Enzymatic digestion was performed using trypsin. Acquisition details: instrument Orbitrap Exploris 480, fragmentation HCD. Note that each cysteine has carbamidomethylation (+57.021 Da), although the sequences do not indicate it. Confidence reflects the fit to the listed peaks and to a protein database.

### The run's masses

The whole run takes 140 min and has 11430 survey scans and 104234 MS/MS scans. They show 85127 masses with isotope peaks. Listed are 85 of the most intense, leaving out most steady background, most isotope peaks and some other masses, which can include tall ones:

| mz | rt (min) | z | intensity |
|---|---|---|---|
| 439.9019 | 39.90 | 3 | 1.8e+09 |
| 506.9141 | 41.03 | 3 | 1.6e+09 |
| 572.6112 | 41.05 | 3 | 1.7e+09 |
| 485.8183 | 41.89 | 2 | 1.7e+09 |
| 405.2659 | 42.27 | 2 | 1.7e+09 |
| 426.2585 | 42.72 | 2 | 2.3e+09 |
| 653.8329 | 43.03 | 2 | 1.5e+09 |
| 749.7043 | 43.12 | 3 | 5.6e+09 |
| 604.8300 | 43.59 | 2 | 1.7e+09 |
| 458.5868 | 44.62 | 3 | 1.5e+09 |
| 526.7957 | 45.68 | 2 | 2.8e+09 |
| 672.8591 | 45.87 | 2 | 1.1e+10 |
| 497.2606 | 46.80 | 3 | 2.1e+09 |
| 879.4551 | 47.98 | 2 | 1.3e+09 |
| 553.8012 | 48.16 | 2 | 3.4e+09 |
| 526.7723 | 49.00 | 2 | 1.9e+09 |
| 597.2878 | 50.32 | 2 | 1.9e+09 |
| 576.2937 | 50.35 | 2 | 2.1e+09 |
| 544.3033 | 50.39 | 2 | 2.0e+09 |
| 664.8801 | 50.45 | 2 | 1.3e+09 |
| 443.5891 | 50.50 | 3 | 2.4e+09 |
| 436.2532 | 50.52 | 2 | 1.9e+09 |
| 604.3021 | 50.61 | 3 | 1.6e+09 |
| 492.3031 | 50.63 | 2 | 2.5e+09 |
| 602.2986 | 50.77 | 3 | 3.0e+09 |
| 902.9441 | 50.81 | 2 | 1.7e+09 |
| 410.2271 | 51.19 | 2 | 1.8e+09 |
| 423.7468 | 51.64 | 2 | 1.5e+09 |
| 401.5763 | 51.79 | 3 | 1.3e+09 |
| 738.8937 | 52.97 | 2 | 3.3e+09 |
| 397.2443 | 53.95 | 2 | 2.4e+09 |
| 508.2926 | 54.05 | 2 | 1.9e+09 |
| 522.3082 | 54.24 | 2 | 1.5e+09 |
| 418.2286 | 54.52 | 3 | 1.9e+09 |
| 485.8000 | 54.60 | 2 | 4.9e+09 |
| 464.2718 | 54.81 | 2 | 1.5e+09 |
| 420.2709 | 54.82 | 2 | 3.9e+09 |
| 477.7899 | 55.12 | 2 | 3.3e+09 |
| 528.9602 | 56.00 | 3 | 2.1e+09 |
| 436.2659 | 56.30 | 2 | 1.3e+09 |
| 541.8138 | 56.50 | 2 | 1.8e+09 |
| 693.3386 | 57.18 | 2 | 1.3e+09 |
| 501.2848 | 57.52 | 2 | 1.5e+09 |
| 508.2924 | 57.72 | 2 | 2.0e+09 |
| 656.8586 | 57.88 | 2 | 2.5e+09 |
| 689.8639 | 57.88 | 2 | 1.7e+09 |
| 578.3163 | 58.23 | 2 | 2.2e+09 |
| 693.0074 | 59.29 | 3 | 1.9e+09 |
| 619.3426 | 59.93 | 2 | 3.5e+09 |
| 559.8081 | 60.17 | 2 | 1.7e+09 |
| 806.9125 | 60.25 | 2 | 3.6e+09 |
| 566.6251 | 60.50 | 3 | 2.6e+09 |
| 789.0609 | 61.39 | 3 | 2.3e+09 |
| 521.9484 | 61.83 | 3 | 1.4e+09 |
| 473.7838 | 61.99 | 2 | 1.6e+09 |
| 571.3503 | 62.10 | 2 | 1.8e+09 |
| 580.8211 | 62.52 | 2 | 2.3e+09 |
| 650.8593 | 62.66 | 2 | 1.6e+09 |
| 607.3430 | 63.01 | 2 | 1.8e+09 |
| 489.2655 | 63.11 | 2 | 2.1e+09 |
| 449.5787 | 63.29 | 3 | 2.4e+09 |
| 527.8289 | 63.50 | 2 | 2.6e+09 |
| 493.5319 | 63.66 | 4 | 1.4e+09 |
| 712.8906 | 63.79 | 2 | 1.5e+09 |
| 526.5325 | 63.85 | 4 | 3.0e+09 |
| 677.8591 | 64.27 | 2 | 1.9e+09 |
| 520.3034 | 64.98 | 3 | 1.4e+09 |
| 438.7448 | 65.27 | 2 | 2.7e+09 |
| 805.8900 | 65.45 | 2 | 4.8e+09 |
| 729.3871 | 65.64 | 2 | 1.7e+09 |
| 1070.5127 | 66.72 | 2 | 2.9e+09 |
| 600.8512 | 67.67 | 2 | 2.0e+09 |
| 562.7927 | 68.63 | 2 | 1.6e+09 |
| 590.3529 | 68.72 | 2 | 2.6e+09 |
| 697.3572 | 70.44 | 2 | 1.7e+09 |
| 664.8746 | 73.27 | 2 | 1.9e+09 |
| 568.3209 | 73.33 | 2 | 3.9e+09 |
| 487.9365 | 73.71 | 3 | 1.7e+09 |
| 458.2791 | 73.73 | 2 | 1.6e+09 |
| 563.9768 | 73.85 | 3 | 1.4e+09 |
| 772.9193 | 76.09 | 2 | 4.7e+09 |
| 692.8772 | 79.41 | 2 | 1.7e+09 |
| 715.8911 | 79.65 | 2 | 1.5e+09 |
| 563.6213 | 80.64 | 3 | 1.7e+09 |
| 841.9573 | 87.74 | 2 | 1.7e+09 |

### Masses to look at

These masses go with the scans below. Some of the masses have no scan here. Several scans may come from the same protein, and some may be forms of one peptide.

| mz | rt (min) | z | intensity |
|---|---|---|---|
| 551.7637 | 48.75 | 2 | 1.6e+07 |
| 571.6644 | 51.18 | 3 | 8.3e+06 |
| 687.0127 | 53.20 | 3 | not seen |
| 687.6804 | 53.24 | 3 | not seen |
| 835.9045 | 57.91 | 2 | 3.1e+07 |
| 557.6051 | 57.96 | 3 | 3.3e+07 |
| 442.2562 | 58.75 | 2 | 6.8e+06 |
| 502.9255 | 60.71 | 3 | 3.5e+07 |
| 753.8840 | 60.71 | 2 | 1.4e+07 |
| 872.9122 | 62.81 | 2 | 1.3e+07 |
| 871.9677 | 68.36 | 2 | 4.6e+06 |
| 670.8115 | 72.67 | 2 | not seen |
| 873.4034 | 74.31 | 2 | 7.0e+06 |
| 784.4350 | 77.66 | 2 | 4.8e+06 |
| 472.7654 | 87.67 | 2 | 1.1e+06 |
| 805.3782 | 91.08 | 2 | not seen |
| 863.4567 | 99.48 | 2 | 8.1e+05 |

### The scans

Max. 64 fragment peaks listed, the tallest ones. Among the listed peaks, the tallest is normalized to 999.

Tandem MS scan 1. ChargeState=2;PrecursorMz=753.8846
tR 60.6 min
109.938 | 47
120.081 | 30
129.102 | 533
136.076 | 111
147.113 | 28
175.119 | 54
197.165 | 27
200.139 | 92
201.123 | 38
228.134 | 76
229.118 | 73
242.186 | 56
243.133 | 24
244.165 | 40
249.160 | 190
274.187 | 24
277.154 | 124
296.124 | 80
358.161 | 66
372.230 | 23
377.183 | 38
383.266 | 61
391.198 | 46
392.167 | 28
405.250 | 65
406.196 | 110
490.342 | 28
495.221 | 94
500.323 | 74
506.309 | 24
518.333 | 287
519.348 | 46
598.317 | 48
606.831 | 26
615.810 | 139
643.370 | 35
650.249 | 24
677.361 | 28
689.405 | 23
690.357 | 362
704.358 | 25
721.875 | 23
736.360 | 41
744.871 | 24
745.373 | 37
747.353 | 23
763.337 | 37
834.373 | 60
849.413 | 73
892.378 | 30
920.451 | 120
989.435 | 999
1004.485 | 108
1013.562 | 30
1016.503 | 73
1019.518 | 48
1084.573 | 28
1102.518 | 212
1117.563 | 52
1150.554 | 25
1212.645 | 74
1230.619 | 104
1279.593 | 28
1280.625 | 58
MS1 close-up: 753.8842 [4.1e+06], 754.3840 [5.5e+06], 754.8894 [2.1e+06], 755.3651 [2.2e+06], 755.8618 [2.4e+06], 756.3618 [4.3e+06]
Annotated peaks:
ion	m/z
Y immonium	136.076
y1	175.119
internal IK	242.186
internal EI	243.133
a2	249.160
b2	277.154
y3	392.167
b3	405.250
y8²⁺	495.221
b4-H2O	500.323
b4	518.333
y10²⁺	615.810
y5	650.249
prec-NH3²⁺	745.373
y6	763.337
y7	892.378
y8	989.435
y9	1102.518
y10	1230.619
Peptide: YIKLPEIEEGCR [very strong]
Source protein: ABC transporter substrate-binding protein (EAJ06_13895, A0A415AC46, Bacteroides intestinalis)

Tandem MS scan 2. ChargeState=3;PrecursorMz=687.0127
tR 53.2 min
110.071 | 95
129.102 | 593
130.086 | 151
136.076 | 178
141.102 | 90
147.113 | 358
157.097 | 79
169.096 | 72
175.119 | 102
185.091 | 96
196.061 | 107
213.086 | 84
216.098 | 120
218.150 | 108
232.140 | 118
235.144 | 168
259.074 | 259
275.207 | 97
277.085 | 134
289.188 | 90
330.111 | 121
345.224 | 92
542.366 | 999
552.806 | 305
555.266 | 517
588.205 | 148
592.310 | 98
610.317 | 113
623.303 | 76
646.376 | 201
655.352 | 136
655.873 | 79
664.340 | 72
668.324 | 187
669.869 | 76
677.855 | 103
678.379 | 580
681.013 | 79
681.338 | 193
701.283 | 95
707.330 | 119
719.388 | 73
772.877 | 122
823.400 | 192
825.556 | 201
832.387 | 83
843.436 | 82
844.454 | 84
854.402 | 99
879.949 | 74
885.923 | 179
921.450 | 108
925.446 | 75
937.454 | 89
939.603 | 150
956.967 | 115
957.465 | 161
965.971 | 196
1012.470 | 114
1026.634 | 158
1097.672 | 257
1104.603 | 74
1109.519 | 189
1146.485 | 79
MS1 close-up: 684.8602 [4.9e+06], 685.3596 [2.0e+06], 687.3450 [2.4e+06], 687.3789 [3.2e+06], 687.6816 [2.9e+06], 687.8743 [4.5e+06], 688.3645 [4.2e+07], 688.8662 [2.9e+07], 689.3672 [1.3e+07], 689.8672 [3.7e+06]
Annotated peaks:
ion	m/z
y1-H2O	129.102
y1-NH3	130.086
y1	147.113
b2-NH3	169.096
y2	218.150
y3	289.188
b6-NH3	555.266
prec-H2O³⁺	681.013
prec-NH3³⁺	681.338
y15²⁺	772.877
y16²⁺	823.400
y17²⁺	879.949
b17²⁺	885.923
b18²⁺	921.450
y18²⁺	937.454
b19²⁺	956.967
y9	957.465
y19²⁺	965.971
Peptide: KGDLTGALTNMRPDANDAAK [strong]
Source protein: TonB-dependent receptor (DWX27_02345, A0A3E4KPJ9, Bacteroides intestinalis)
Another precursor seems to contribute: EM[+15.9949]ASNGLIPGIKK, charge 2, m/z 687.37; its peaks: y2 275.207, b2 277.085, y5 542.366, y8 825.556, b8 832.387, y9 939.603, y10 1026.634, y11 1097.672

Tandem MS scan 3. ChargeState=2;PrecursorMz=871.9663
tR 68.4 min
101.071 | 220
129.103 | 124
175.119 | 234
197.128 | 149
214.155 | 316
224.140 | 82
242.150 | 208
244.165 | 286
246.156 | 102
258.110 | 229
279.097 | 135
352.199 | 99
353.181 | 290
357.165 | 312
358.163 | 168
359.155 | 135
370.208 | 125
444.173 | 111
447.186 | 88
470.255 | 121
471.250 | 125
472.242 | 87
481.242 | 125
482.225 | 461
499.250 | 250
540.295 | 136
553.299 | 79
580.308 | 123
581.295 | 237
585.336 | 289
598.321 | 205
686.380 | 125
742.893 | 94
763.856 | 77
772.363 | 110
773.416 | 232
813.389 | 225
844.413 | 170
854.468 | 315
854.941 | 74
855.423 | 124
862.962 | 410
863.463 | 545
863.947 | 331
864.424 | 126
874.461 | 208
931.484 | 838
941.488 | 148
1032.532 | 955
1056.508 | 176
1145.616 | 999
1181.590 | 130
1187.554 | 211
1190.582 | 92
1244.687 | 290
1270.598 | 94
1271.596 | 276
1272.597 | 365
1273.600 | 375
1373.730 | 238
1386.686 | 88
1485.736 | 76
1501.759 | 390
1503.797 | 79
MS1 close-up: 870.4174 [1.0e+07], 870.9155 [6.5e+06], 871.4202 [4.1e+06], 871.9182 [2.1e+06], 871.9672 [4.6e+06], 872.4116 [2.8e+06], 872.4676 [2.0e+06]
Annotated peaks:
ion	m/z
a1	101.071
y1	175.119
a2	214.155
b2-H2O	224.140
b2	242.150
y2	246.156
internal QE	258.110
b3-H2O	352.199
b3-NH3	353.181
b3	370.208
b4-H2O	481.242
b4-NH3	482.225
b4	499.250
b5-H2O	580.308
b5-NH3	581.295
y5	585.336
b5	598.321
y6	686.380
y7	773.416
prec-H2O²⁺	862.962
prec-NH3²⁺	863.463
y8	874.461
y9	931.484
y10	1032.532
y11	1145.616
y12	1244.687
y13	1373.730
Peptide: QIQEVLTGTSTPEIAR [very strong]
Source protein: DUF4974 domain-containing protein (DWX27_19605, A0A412P0V6, Bacteroides intestinalis)

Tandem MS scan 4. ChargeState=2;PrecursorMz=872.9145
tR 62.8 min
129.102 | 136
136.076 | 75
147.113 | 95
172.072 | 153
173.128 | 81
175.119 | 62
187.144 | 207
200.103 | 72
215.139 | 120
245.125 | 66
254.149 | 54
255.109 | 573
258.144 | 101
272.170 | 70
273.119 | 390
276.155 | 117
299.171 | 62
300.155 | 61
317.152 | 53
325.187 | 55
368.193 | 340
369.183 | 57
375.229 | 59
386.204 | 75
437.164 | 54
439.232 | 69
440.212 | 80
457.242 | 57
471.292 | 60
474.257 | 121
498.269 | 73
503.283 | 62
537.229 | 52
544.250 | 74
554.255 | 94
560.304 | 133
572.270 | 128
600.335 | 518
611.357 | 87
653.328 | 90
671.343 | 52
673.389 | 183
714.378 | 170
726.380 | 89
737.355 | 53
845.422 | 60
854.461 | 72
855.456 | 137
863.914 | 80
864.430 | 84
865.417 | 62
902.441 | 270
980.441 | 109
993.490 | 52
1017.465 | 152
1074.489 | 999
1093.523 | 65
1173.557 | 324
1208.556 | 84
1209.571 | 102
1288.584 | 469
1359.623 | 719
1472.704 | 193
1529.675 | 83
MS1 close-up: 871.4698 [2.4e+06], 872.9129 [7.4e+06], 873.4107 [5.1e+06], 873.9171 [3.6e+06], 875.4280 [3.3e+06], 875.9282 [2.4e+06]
Annotated peaks:
ion	m/z
y1-H2O	129.102
y1	147.113
b2	172.072
a3	245.125
b3-H2O	255.109
y2-H2O	258.144
b3	273.119
y2	276.155
internal IAD	300.155
internal PNI	325.187
b4-H2O	368.193
b4	386.204
b5-H2O	439.232
b5-NH3	440.212
b5	457.242
y4	503.283
b6-H2O	554.255
b6	572.270
y5	600.335
b7-H2O	653.328
b7	671.343
y6	714.378
y7	845.422
prec-H2O²⁺	863.914
y8	902.441
y9	1017.465
y10	1074.489
y11	1173.557
y12	1288.584
y13	1359.623
y14	1472.704
Peptide: NGTIADVGDGMNPNIEK [very strong]
Source protein: ABC transporter substrate-binding protein (EAJ06_13895, A0A415AC46, Bacteroides intestinalis)
Another precursor seems to contribute: TITGYDIDQSNTYPR, charge 2, m/z 872.41; its peaks: y1 175.119, b2 215.139, y2 272.170, y6 737.355, y7 865.417, y8 980.441, y9 1093.523, y10 1208.556

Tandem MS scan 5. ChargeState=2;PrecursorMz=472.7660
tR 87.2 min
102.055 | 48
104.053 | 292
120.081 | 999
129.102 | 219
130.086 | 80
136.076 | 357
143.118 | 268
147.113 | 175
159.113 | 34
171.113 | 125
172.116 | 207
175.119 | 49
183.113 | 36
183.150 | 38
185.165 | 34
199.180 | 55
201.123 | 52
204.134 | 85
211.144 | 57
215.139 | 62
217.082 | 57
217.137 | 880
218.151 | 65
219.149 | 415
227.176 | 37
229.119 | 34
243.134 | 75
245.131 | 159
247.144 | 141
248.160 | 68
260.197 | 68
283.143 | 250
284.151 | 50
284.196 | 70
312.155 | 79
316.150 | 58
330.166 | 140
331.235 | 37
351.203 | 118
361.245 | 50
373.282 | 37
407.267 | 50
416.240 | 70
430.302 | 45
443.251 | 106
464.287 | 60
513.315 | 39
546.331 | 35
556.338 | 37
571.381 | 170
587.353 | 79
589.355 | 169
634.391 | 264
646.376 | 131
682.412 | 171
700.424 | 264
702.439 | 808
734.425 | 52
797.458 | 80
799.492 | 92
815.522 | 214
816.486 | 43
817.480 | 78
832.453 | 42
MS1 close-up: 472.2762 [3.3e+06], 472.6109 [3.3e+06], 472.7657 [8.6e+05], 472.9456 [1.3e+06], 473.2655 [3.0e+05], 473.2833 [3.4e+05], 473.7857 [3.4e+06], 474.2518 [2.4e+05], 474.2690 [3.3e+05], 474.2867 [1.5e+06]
Annotated peaks:
ion	m/z
F immonium	120.081
y1-H2O	129.102
y1-NH3	130.086
Y immonium	136.076
y1	147.113
y2	204.134
a2	283.143
y3	351.203
y4	464.287
y6	634.391
y7	797.458
Peptide: FYGLLFGK [very strong]
Source protein: ABC transporter substrate-binding protein (EAJ06_13895, A0A415AC46, Bacteroides intestinalis)
Another precursor seems to contribute: AVLESVGITDVLAK, charge 3, m/z 472.28; its peaks: b2 171.113, y2 218.151, b3 284.196, y3 331.235, y4 430.302, y6 646.376, y8 816.486

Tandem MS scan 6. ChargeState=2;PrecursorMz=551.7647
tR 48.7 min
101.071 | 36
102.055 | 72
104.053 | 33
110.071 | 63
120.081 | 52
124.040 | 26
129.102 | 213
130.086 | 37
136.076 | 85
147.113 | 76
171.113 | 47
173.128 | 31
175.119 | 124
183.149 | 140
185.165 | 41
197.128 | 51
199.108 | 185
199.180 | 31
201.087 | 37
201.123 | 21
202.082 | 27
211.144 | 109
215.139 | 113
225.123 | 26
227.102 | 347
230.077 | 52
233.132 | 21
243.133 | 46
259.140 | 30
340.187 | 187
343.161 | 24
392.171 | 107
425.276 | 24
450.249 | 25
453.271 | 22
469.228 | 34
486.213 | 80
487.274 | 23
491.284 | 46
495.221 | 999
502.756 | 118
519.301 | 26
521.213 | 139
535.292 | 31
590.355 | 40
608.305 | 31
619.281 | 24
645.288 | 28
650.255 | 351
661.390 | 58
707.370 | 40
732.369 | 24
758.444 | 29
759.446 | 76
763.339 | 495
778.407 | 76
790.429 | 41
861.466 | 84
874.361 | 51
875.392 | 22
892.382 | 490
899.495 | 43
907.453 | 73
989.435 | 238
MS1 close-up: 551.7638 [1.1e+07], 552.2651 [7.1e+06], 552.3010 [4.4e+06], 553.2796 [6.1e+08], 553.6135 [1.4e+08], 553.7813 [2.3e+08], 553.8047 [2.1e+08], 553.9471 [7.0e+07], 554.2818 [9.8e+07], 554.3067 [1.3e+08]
Compared with scan 1, the neutral mass is about 404.24 Da lighter. Shared peaks include that scan's y1, y3, y5, y6, y7, y8 and y8²⁺.
Annotated peaks:
ion	m/z
E immonium	102.055
y1	175.119
a2	183.149
internal PE-CO	199.108
b2	211.144
internal PE	227.102
b3	340.187
y3	392.171
a4	425.276
b4	453.271
internal PEIE	469.228
y8-H2O²⁺	486.213
y8²⁺	495.221
y4	521.213
y5	650.255
y6	763.339
y7	892.382
y8	989.435
Peptide: LPEIEEGCR [very strong]
Source protein: ABC transporter substrate-binding protein (EAJ06_13895, A0A415AC46, Bacteroides intestinalis)
Another precursor seems to contribute: ELAEAVGSTVK, charge 2, m/z 552.30; its peaks: y1 147.113, b2 243.133, y5 491.284, y7 661.390, y8 790.429, y9 861.466

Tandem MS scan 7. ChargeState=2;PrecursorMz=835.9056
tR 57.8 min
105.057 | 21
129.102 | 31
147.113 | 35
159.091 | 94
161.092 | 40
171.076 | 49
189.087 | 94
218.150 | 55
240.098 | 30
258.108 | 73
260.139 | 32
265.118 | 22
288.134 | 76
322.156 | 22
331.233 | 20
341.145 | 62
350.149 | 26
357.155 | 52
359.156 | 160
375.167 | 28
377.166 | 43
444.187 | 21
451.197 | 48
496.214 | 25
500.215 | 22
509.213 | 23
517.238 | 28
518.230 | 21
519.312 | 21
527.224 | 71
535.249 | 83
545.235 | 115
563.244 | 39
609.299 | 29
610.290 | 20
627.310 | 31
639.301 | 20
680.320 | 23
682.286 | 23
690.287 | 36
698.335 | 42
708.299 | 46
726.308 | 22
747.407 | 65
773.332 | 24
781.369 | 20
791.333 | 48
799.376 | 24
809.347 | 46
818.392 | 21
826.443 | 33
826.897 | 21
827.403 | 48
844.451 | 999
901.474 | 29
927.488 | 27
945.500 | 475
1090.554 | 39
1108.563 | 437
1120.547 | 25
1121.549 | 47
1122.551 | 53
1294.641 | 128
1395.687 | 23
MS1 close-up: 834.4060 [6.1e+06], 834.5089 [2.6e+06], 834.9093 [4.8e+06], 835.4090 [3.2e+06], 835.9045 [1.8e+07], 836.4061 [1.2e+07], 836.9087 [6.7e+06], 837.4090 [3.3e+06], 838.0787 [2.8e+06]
Annotated peaks:
ion	m/z
y1-H2O	129.102
y1	147.113
W immonium	159.091
a2	161.092
b2-H2O	171.076
b2	189.087
y2	218.150
b3-H2O	258.108
internal TW-CO	260.139
internal YT	265.118
internal TW	288.134
internal WY-CO	322.156
y3	331.233
internal WY	350.149
internal STW-H2O	357.155
b4-H2O	359.156
internal STW	375.167
b4	377.166
internal TWY	451.197
y5	519.312
a5	535.249
b5-H2O	545.235
b5	563.244
b6-H2O	708.299
b6	726.308
b7-H2O	809.347
y9-H2O	826.443
prec-H2O²⁺	826.897
y9	844.451
y10-H2O	927.488
y10	945.500
y11-H2O	1090.554
y11	1108.563
y12	1294.641
y13	1395.687
Peptide: TSSTWYTPGGNSTIAK [very strong]
Source protein: ABC transporter substrate-binding protein (EAJ06_13895, A0A415AC46, Bacteroides intestinalis)

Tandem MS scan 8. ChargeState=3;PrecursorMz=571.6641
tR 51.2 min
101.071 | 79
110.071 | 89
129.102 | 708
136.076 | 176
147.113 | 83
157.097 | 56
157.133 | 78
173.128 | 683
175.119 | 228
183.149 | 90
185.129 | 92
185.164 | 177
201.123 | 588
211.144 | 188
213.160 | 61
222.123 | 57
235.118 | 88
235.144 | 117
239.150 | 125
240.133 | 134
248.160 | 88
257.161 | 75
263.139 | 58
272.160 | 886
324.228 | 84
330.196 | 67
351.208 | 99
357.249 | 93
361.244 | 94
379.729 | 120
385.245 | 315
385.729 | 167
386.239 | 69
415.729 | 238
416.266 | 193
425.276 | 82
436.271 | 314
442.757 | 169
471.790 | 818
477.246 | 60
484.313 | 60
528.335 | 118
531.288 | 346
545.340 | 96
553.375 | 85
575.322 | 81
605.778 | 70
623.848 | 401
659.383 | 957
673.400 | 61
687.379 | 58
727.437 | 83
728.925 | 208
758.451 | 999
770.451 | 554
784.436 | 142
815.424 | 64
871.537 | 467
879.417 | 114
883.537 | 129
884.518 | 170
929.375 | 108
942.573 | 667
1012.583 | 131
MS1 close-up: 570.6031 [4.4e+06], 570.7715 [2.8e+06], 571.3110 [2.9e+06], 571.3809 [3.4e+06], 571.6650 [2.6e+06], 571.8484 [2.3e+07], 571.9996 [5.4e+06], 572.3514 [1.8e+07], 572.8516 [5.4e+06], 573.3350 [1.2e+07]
Annotated peaks:
ion	m/z
Q immonium	101.071
H immonium	110.071
y1	175.119
b2-H2O	239.150
b2-NH3	240.133
b2	257.161
b6²⁺	351.208
y7²⁺	385.729
b7²⁺	415.729
internal LPHE	477.246
y5	545.340
y10²⁺	575.322
y11²⁺	623.848
y6	673.400
internal PLPHEL	687.379
y7	770.451
y14-NH3²⁺	784.436
y8	883.537
y9	1012.583
Peptide: KQPLPHELPQGTLVR [very strong]
Source protein: ABC transporter substrate-binding protein (EAJ06_13895, A0A415AC46, Bacteroides intestinalis)
Another precursor seems to contribute: SLALVKDQLR, charge 2, m/z 571.85; its peaks: b2 201.123, b3 272.160, b4 385.245, b5 484.313, y4 531.288, y5 659.383, b7 727.437, y6 758.451, y7 871.537, y8 942.573

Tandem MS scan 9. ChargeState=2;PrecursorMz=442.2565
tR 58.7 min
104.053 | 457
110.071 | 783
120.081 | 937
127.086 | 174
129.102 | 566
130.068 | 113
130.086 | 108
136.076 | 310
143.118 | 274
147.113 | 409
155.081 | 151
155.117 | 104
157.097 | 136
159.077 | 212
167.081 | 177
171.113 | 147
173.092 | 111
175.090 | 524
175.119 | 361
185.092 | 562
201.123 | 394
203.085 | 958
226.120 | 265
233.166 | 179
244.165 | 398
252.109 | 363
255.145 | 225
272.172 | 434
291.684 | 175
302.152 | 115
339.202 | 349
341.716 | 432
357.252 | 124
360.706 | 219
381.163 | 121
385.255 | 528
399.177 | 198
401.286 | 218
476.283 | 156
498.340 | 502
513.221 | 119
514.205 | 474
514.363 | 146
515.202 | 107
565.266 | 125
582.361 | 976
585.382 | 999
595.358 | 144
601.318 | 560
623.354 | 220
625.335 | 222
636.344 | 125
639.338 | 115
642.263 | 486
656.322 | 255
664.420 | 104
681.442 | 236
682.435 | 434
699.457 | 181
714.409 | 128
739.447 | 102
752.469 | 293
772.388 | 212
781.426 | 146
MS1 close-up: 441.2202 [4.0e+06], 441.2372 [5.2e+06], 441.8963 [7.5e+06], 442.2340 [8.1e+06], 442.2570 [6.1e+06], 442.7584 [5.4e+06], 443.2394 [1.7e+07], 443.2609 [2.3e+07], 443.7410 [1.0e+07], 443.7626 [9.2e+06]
Annotated peaks:
ion	m/z
M immonium	104.053
y1-H2O	129.102
y1-NH3	130.086
y1	147.113
a2	175.090
b2	203.085
y2	244.165
y5²⁺	291.684
b3	302.152
internal PQL	339.202
y3	357.252
y5	582.361
y7	752.469
Peptide: MAVPQLPK [very strong]
Source protein: Occludin (DWX27_09030, A0A412P9M3, Bacteroides intestinalis)

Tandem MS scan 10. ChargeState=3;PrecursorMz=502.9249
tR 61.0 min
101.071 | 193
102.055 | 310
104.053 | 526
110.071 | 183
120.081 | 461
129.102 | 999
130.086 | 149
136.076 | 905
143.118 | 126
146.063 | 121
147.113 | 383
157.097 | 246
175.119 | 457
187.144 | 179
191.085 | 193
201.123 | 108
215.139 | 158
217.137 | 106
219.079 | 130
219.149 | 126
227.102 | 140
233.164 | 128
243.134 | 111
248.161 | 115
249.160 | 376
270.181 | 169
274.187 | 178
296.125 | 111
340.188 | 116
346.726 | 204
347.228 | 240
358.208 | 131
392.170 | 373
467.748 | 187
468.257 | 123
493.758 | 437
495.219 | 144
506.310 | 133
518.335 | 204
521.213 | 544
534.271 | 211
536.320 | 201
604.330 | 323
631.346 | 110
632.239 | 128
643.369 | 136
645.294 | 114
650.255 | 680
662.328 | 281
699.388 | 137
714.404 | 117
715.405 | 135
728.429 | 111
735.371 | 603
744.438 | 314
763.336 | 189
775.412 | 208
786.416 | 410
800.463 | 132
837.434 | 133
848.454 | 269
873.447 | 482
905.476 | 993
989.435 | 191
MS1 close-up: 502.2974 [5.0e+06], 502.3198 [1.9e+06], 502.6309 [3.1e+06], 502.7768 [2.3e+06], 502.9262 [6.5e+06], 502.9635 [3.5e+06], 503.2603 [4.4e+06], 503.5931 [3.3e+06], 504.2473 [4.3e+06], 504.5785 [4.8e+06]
The same neutral mass as scan 1, at another charge and at about the same time. Recurring here: scan 1's b4, y1, y3, y5, y6, y8 and y8²⁺.
Annotated peaks:
ion	m/z
E immonium	102.055
Y immonium	136.076
y1	175.119
a2	249.160
internal LPE	340.188
y3	392.170
y8²⁺	495.219
b4	518.335
y4	521.213
y5-H2O	632.239
y5	650.255
y6	763.336
y8	989.435
Peptide: YIKLPEIEEGCR [very strong]
Source protein: ABC transporter substrate-binding protein (EAJ06_13895, A0A415AC46, Bacteroides intestinalis)
Another precursor seems to contribute: VGLMNELTK, charge 2, m/z 502.78; its peaks: y1 147.113, b2 157.097, y2 248.161, b3 270.181, y5 604.330, y6 735.371, y7 848.454, y8 905.476

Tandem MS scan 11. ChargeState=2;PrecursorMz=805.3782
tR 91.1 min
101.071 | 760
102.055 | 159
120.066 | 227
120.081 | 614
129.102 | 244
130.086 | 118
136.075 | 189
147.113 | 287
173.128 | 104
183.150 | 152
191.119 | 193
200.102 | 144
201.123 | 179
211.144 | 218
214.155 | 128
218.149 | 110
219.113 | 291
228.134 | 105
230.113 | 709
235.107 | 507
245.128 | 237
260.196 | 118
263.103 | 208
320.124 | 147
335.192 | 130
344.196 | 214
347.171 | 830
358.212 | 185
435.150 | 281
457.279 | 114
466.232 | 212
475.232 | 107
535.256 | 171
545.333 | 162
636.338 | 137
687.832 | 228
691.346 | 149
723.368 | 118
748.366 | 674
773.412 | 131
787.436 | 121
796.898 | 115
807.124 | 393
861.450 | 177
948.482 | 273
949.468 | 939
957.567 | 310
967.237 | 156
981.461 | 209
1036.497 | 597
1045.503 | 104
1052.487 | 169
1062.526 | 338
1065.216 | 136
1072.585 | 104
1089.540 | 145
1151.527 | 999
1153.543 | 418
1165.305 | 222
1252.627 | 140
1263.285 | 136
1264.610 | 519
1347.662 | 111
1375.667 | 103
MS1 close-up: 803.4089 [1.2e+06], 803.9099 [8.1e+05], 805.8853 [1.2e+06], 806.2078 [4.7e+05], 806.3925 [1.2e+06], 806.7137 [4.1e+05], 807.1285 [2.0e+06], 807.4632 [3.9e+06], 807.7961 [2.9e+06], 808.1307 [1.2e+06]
Annotated peaks:
ion	m/z
F immonium	120.081
y1-H2O	129.102
y1-NH3	130.086
y1	147.113
internal IGG	228.134
a2	235.107
y2	260.196
b2	263.103
b3	320.124
b4	435.150
y9-NH3²⁺	466.232
y4	535.256
y6	691.346
y7	748.366
y8	861.450
y9	948.482
y10-NH3	1045.503
y10	1062.526
y13	1347.662
Peptide: DFGDLNSIGGVCDLK [very strong]
Source protein: ABC transporter substrate-binding protein (EAJ06_13895, A0A415AC46, Bacteroides intestinalis)
Another precursor seems to contribute: FAQIDSPESGIMTSK, charge 2, m/z 805.88; its peaks: b2 219.113, y3 335.192, b3 347.171, y6 636.338, y7 723.368, y9 949.468, y10 1036.497, y11 1151.527, y12 1264.610

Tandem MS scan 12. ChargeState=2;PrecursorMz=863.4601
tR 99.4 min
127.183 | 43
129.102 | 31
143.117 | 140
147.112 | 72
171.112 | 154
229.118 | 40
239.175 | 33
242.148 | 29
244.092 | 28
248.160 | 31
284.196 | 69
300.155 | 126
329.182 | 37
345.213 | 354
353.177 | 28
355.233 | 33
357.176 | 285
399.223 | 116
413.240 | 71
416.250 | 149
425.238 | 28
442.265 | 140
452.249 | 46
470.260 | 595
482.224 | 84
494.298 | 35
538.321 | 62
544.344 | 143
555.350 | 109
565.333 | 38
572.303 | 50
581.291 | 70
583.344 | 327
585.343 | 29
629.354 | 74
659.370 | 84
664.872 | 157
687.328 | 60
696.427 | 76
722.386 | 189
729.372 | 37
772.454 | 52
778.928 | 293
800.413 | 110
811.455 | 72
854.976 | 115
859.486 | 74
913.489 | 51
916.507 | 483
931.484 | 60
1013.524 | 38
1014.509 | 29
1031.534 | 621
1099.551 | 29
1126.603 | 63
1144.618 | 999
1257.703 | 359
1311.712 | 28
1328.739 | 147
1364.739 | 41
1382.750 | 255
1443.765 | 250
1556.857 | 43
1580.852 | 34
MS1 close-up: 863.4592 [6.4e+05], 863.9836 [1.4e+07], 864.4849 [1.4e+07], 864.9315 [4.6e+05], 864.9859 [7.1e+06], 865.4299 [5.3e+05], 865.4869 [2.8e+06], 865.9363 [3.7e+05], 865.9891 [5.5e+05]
Annotated peaks:
ion	m/z
b3	353.177
b4	482.224
b5	581.291
y5	585.343
y9	931.484
y10-H2O	1014.509
Peptide: [-17.0265]-QIQEVLTGTSTPEIAR [weak]
Source protein: DUF4974 domain-containing protein (DWX27_19605, A0A412P0V6, Bacteroides intestinalis), if the peptide is right
Another precursor seems to contribute: GIIDAILDGSIDKAPTK, charge 2, m/z 863.98; its peaks: y1 147.112, b2 171.112, y2 248.160, b3 284.196, y3 345.213, b4 399.223, y4 416.250, b5 470.260, y5 544.344, b6 583.344, y6 659.370, b7 696.427, y7 772.454, b8 811.455, y8 859.486, y9 916.507, y10 1031.534, y11 1144.618, y12 1257.703, b13 1311.712, y13 1328.739, b14 1382.750, y14 1443.765, y15 1556.857, b16 1580.852

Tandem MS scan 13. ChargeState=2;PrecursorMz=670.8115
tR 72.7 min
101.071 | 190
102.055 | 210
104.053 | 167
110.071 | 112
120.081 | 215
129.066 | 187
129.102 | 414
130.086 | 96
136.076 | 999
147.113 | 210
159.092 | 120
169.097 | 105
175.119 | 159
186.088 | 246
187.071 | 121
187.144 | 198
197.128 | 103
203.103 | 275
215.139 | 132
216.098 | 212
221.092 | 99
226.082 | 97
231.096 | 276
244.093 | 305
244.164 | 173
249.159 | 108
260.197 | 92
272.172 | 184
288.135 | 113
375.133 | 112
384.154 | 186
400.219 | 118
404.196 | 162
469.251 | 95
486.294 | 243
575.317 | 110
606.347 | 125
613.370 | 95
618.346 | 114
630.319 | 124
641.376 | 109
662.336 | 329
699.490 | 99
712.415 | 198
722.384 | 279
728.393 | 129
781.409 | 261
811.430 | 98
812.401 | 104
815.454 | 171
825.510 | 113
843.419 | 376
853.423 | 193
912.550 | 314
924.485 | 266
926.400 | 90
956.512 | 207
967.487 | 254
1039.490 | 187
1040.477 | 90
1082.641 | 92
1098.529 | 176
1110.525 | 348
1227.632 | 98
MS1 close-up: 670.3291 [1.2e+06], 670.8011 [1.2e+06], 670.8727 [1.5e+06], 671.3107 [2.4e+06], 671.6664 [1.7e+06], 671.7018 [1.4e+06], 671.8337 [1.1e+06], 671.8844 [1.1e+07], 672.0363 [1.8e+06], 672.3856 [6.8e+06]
Annotated peaks:
ion	m/z
E immonium	102.055
M immonium	104.053
F immonium	120.081
y1	175.119
a2	203.103
b2	231.096
y3-NH3	400.219
y5	575.317
y6	722.384
y7	853.423
y9	1039.490
y10	1110.525
Peptide: TEADAMFASIER [very strong]
Source protein: ABC transporter substrate-binding protein (EAJ06_13895, A0A415AC46, Bacteroides intestinalis)
Another precursor seems to contribute: NEMWYVVSADK, charge 2, m/z 671.31; its peaks: y1 147.113, b2 244.093, b3 375.133, y6 618.346, y7 781.409, y8 967.487, y9 1098.529

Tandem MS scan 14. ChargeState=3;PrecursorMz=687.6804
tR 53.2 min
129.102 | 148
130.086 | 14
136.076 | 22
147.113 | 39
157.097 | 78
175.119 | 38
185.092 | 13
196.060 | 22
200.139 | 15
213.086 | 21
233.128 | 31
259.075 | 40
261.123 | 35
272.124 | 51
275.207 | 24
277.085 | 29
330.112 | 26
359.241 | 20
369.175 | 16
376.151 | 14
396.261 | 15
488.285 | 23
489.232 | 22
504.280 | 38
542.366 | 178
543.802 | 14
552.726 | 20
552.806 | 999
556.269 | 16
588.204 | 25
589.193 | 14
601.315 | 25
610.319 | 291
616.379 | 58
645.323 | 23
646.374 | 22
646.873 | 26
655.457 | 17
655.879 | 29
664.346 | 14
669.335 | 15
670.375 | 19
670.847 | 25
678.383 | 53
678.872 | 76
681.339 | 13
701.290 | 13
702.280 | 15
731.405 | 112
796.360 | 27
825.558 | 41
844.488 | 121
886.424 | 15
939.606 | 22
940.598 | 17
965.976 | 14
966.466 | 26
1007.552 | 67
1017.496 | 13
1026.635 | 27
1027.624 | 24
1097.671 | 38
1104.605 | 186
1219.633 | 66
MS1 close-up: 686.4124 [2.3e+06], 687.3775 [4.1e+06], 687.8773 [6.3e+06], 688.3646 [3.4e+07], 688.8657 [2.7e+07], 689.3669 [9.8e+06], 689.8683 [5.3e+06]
Annotated peaks:
ion	m/z
y1-H2O	129.102
y1-NH3	130.086
y1	147.113
y2-H2O	200.139
prec-NH3³⁺	681.339
y19²⁺	965.976
Peptide: KGDLTGALTNMRPDANDAAK selected as M+2 [weak] / MLLGWSYDKITFTPEMK selected as M+1 [very weak] / KGDLTGALTN[+0.9840]MRPDANDAAK selected as M+1 [very weak] / KGDLTGALTNMRPDAN[+0.9840]DAAK selected as M+1 [very weak]
Source protein: TonB-dependent receptor (DWX27_02345, A0A3E4KPJ9, Bacteroides intestinalis), if the peptide is right

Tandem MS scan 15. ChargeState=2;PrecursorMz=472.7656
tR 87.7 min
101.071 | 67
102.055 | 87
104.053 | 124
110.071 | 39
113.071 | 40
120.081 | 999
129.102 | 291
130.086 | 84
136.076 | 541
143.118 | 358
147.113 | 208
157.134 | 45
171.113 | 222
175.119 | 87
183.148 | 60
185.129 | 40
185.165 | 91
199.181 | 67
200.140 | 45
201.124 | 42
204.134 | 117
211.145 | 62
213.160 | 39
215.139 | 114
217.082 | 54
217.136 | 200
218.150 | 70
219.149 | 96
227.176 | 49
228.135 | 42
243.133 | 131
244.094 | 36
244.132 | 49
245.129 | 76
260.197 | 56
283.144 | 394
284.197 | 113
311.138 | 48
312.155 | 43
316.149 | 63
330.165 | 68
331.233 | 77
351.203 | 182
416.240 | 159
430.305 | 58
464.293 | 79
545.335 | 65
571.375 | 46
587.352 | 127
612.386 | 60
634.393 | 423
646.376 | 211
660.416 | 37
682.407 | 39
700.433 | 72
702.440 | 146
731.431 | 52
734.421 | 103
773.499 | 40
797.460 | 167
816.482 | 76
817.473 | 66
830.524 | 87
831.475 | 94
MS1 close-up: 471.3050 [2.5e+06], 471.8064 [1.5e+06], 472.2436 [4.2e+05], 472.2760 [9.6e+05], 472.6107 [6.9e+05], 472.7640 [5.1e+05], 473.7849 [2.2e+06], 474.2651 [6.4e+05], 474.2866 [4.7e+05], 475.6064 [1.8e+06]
Same precursor as scan 5. Recurring here: that scan's y1, y2, y3, y4, y6 and y7.
Annotated peaks:
ion	m/z
F immonium	120.081
y1-H2O	129.102
y1-NH3	130.086
Y immonium	136.076
y1	147.113
internal LL-CO	199.181
y2	204.134
internal LL	227.176
a2	283.144
b2	311.138
y3	351.203
y4	464.293
y6	634.393
y7	797.460
Peptide: FYGLLFGK [very strong]
Source protein: ABC transporter substrate-binding protein (EAJ06_13895, A0A415AC46, Bacteroides intestinalis)
Another precursor seems to contribute: AVLESVGITDVLAK, charge 3, m/z 472.28; its peaks: b2 171.113, y2 218.150, b3 284.197, y3 331.233, y4 430.305, y6 646.376, y8 816.482

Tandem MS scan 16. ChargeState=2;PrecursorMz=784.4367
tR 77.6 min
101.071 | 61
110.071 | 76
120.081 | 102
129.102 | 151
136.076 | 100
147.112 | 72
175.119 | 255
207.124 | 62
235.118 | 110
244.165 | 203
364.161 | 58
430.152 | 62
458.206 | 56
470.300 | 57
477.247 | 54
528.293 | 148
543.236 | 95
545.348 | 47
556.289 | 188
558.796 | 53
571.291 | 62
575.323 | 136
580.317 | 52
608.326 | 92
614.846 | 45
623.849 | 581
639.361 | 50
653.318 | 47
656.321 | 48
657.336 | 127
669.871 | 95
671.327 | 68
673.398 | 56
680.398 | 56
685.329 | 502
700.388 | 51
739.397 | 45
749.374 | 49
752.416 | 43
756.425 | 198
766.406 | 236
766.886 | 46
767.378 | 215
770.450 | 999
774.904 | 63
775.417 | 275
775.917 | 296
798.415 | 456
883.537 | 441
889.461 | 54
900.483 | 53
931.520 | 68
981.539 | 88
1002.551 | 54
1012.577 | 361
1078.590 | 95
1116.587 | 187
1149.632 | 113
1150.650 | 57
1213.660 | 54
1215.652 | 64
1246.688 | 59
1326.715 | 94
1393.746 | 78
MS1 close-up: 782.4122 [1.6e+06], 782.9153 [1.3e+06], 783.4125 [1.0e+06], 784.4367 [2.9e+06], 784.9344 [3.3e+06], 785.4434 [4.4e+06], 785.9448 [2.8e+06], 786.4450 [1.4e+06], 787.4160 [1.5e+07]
Compared with scan 8, this peptide measures about 145.11 Da lighter. The peaks in common include scan 8's y1, y5, y6, y7, y8, y9, y10²⁺ and y11²⁺.
Annotated peaks:
ion	m/z
Q immonium	101.071
H immonium	110.071
y1	175.119
internal PH-CO	207.124
internal PH	235.118
internal PHE	364.161
internal LPHE	477.247
a5	528.293
y5	545.348
b5	556.289
y10²⁺	575.323
y11-H2O²⁺	614.846
y11²⁺	623.849
a6	657.336
y6	673.398
y12²⁺	680.398
b6	685.329
y7	770.450
prec-NH3²⁺	775.917
b7	798.415
y8	883.537
y9	1012.577
y10	1149.632
y11	1246.688
b13	1393.746
Peptide: [-17.0265]-QPLPHELPQGTLVR [very strong]
Source protein: ABC transporter substrate-binding protein (EAJ06_13895, A0A415AC46, Bacteroides intestinalis)

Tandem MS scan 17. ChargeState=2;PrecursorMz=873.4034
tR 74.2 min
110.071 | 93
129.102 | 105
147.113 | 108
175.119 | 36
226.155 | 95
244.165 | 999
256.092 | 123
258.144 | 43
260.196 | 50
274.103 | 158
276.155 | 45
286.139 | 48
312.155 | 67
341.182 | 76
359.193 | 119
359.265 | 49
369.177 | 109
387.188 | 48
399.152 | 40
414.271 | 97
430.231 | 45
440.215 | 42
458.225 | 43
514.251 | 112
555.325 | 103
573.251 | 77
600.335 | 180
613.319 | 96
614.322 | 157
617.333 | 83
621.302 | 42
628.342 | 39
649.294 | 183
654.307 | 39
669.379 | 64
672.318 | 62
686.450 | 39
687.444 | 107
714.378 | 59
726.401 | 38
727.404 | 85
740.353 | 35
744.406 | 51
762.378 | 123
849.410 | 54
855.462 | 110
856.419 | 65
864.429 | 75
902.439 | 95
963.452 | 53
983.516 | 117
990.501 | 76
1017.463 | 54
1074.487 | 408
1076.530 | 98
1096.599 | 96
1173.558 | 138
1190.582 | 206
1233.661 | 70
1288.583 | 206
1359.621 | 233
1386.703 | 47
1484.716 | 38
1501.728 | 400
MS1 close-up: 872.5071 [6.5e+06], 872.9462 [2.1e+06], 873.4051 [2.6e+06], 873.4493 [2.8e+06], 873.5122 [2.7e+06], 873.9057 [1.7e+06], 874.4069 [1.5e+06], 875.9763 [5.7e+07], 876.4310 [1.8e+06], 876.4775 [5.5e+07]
Compared with scan 4, the neutral mass is about 0.98 Da heavier. Recurring here: scan 4's y5, y6, y8, y9, y10, y11, y12 and y13. Shifted by that mass: scan 4's b3 to 274.103, b4 to 387.188, b5 to 458.225, b6 to 573.251, b7 to 672.318.
Annotated peaks:
ion	m/z
y1-H2O	129.102
y1	147.113
b3-H2O	256.092
y2-H2O	258.144
b3	274.103
y2	276.155
internal ADV	286.139
a4	359.193
b4-H2O	369.177
b4	387.188
a5	430.231
b5-H2O	440.215
b5	458.225
b6	573.251
y5	600.335
b7-H2O	654.307
b7	672.318
y6	714.378
y8	902.439
y9	1017.463
y10	1074.487
y11	1173.558
y12	1288.583
y13	1359.621
Peptide: N[+0.9840]GTIADVGDGMNPNIEK [very strong]
Source protein: ABC transporter substrate-binding protein (EAJ06_13895, A0A415AC46, Bacteroides intestinalis)

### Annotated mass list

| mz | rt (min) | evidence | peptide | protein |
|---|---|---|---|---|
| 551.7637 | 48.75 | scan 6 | LPEIEEGCR | ABC transporter substrate-binding protein (A0A415AC46) |
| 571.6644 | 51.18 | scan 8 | KQPLPHELPQGTLVR | ABC transporter substrate-binding protein (A0A415AC46) |
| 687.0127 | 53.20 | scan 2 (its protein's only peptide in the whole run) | KGDLTGALTNMRPDANDAAK | TonB-dependent receptor (A0A3E4KPJ9) (rests on one peptide) |
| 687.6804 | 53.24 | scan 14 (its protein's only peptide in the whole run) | KGDLTGALTNMRPDANDAAK selected as M+2 (only a guess) | TonB-dependent receptor (A0A3E4KPJ9), if the peptide is right (rests on one peptide) |
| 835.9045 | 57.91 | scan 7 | TSSTWYTPGGNSTIAK | ABC transporter substrate-binding protein (A0A415AC46) |
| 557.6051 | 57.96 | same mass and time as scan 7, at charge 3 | TSSTWYTPGGNSTIAK | ABC transporter substrate-binding protein (A0A415AC46) |
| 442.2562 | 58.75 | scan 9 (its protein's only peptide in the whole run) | MAVPQLPK | Occludin (A0A412P9M3) (rests on one peptide) |
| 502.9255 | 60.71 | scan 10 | YIKLPEIEEGCR | ABC transporter substrate-binding protein (A0A415AC46) |
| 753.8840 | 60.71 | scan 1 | YIKLPEIEEGCR | ABC transporter substrate-binding protein (A0A415AC46) |
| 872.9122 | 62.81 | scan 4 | NGTIADVGDGMNPNIEK | ABC transporter substrate-binding protein (A0A415AC46) |
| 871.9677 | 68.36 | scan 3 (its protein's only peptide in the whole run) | QIQEVLTGTSTPEIAR | DUF4974 domain-containing protein (A0A412P0V6) (rests on one peptide) |
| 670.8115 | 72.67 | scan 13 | TEADAMFASIER | ABC transporter substrate-binding protein (A0A415AC46) |
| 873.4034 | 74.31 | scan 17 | N[+0.9840]GTIADVGDGMNPNIEK | ABC transporter substrate-binding protein (A0A415AC46) |
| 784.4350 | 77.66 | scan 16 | [-17.0265]-QPLPHELPQGTLVR | ABC transporter substrate-binding protein (A0A415AC46) |
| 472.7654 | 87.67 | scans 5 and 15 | FYGLLFGK | ABC transporter substrate-binding protein (A0A415AC46) |
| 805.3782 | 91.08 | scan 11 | DFGDLNSIGGVCDLK | ABC transporter substrate-binding protein (A0A415AC46) |
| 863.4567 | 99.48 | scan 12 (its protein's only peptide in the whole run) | [-17.0265]-QIQEVLTGTSTPEIAR (uncertain) | DUF4974 domain-containing protein (A0A412P0V6), if the peptide is right (rests on one peptide) |

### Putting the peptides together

- Scans 1, 4, 5, 6, 7, 8, 10, 11, 13, 15, 16 and 17: 9 peptides of ABC transporter substrate-binding protein (EAJ06_13895, A0A415AC46, Bacteroides intestinalis). These scans cover residues 76-90, 109-152, 202-209, 211-222 and 246-261 of its 378 residues.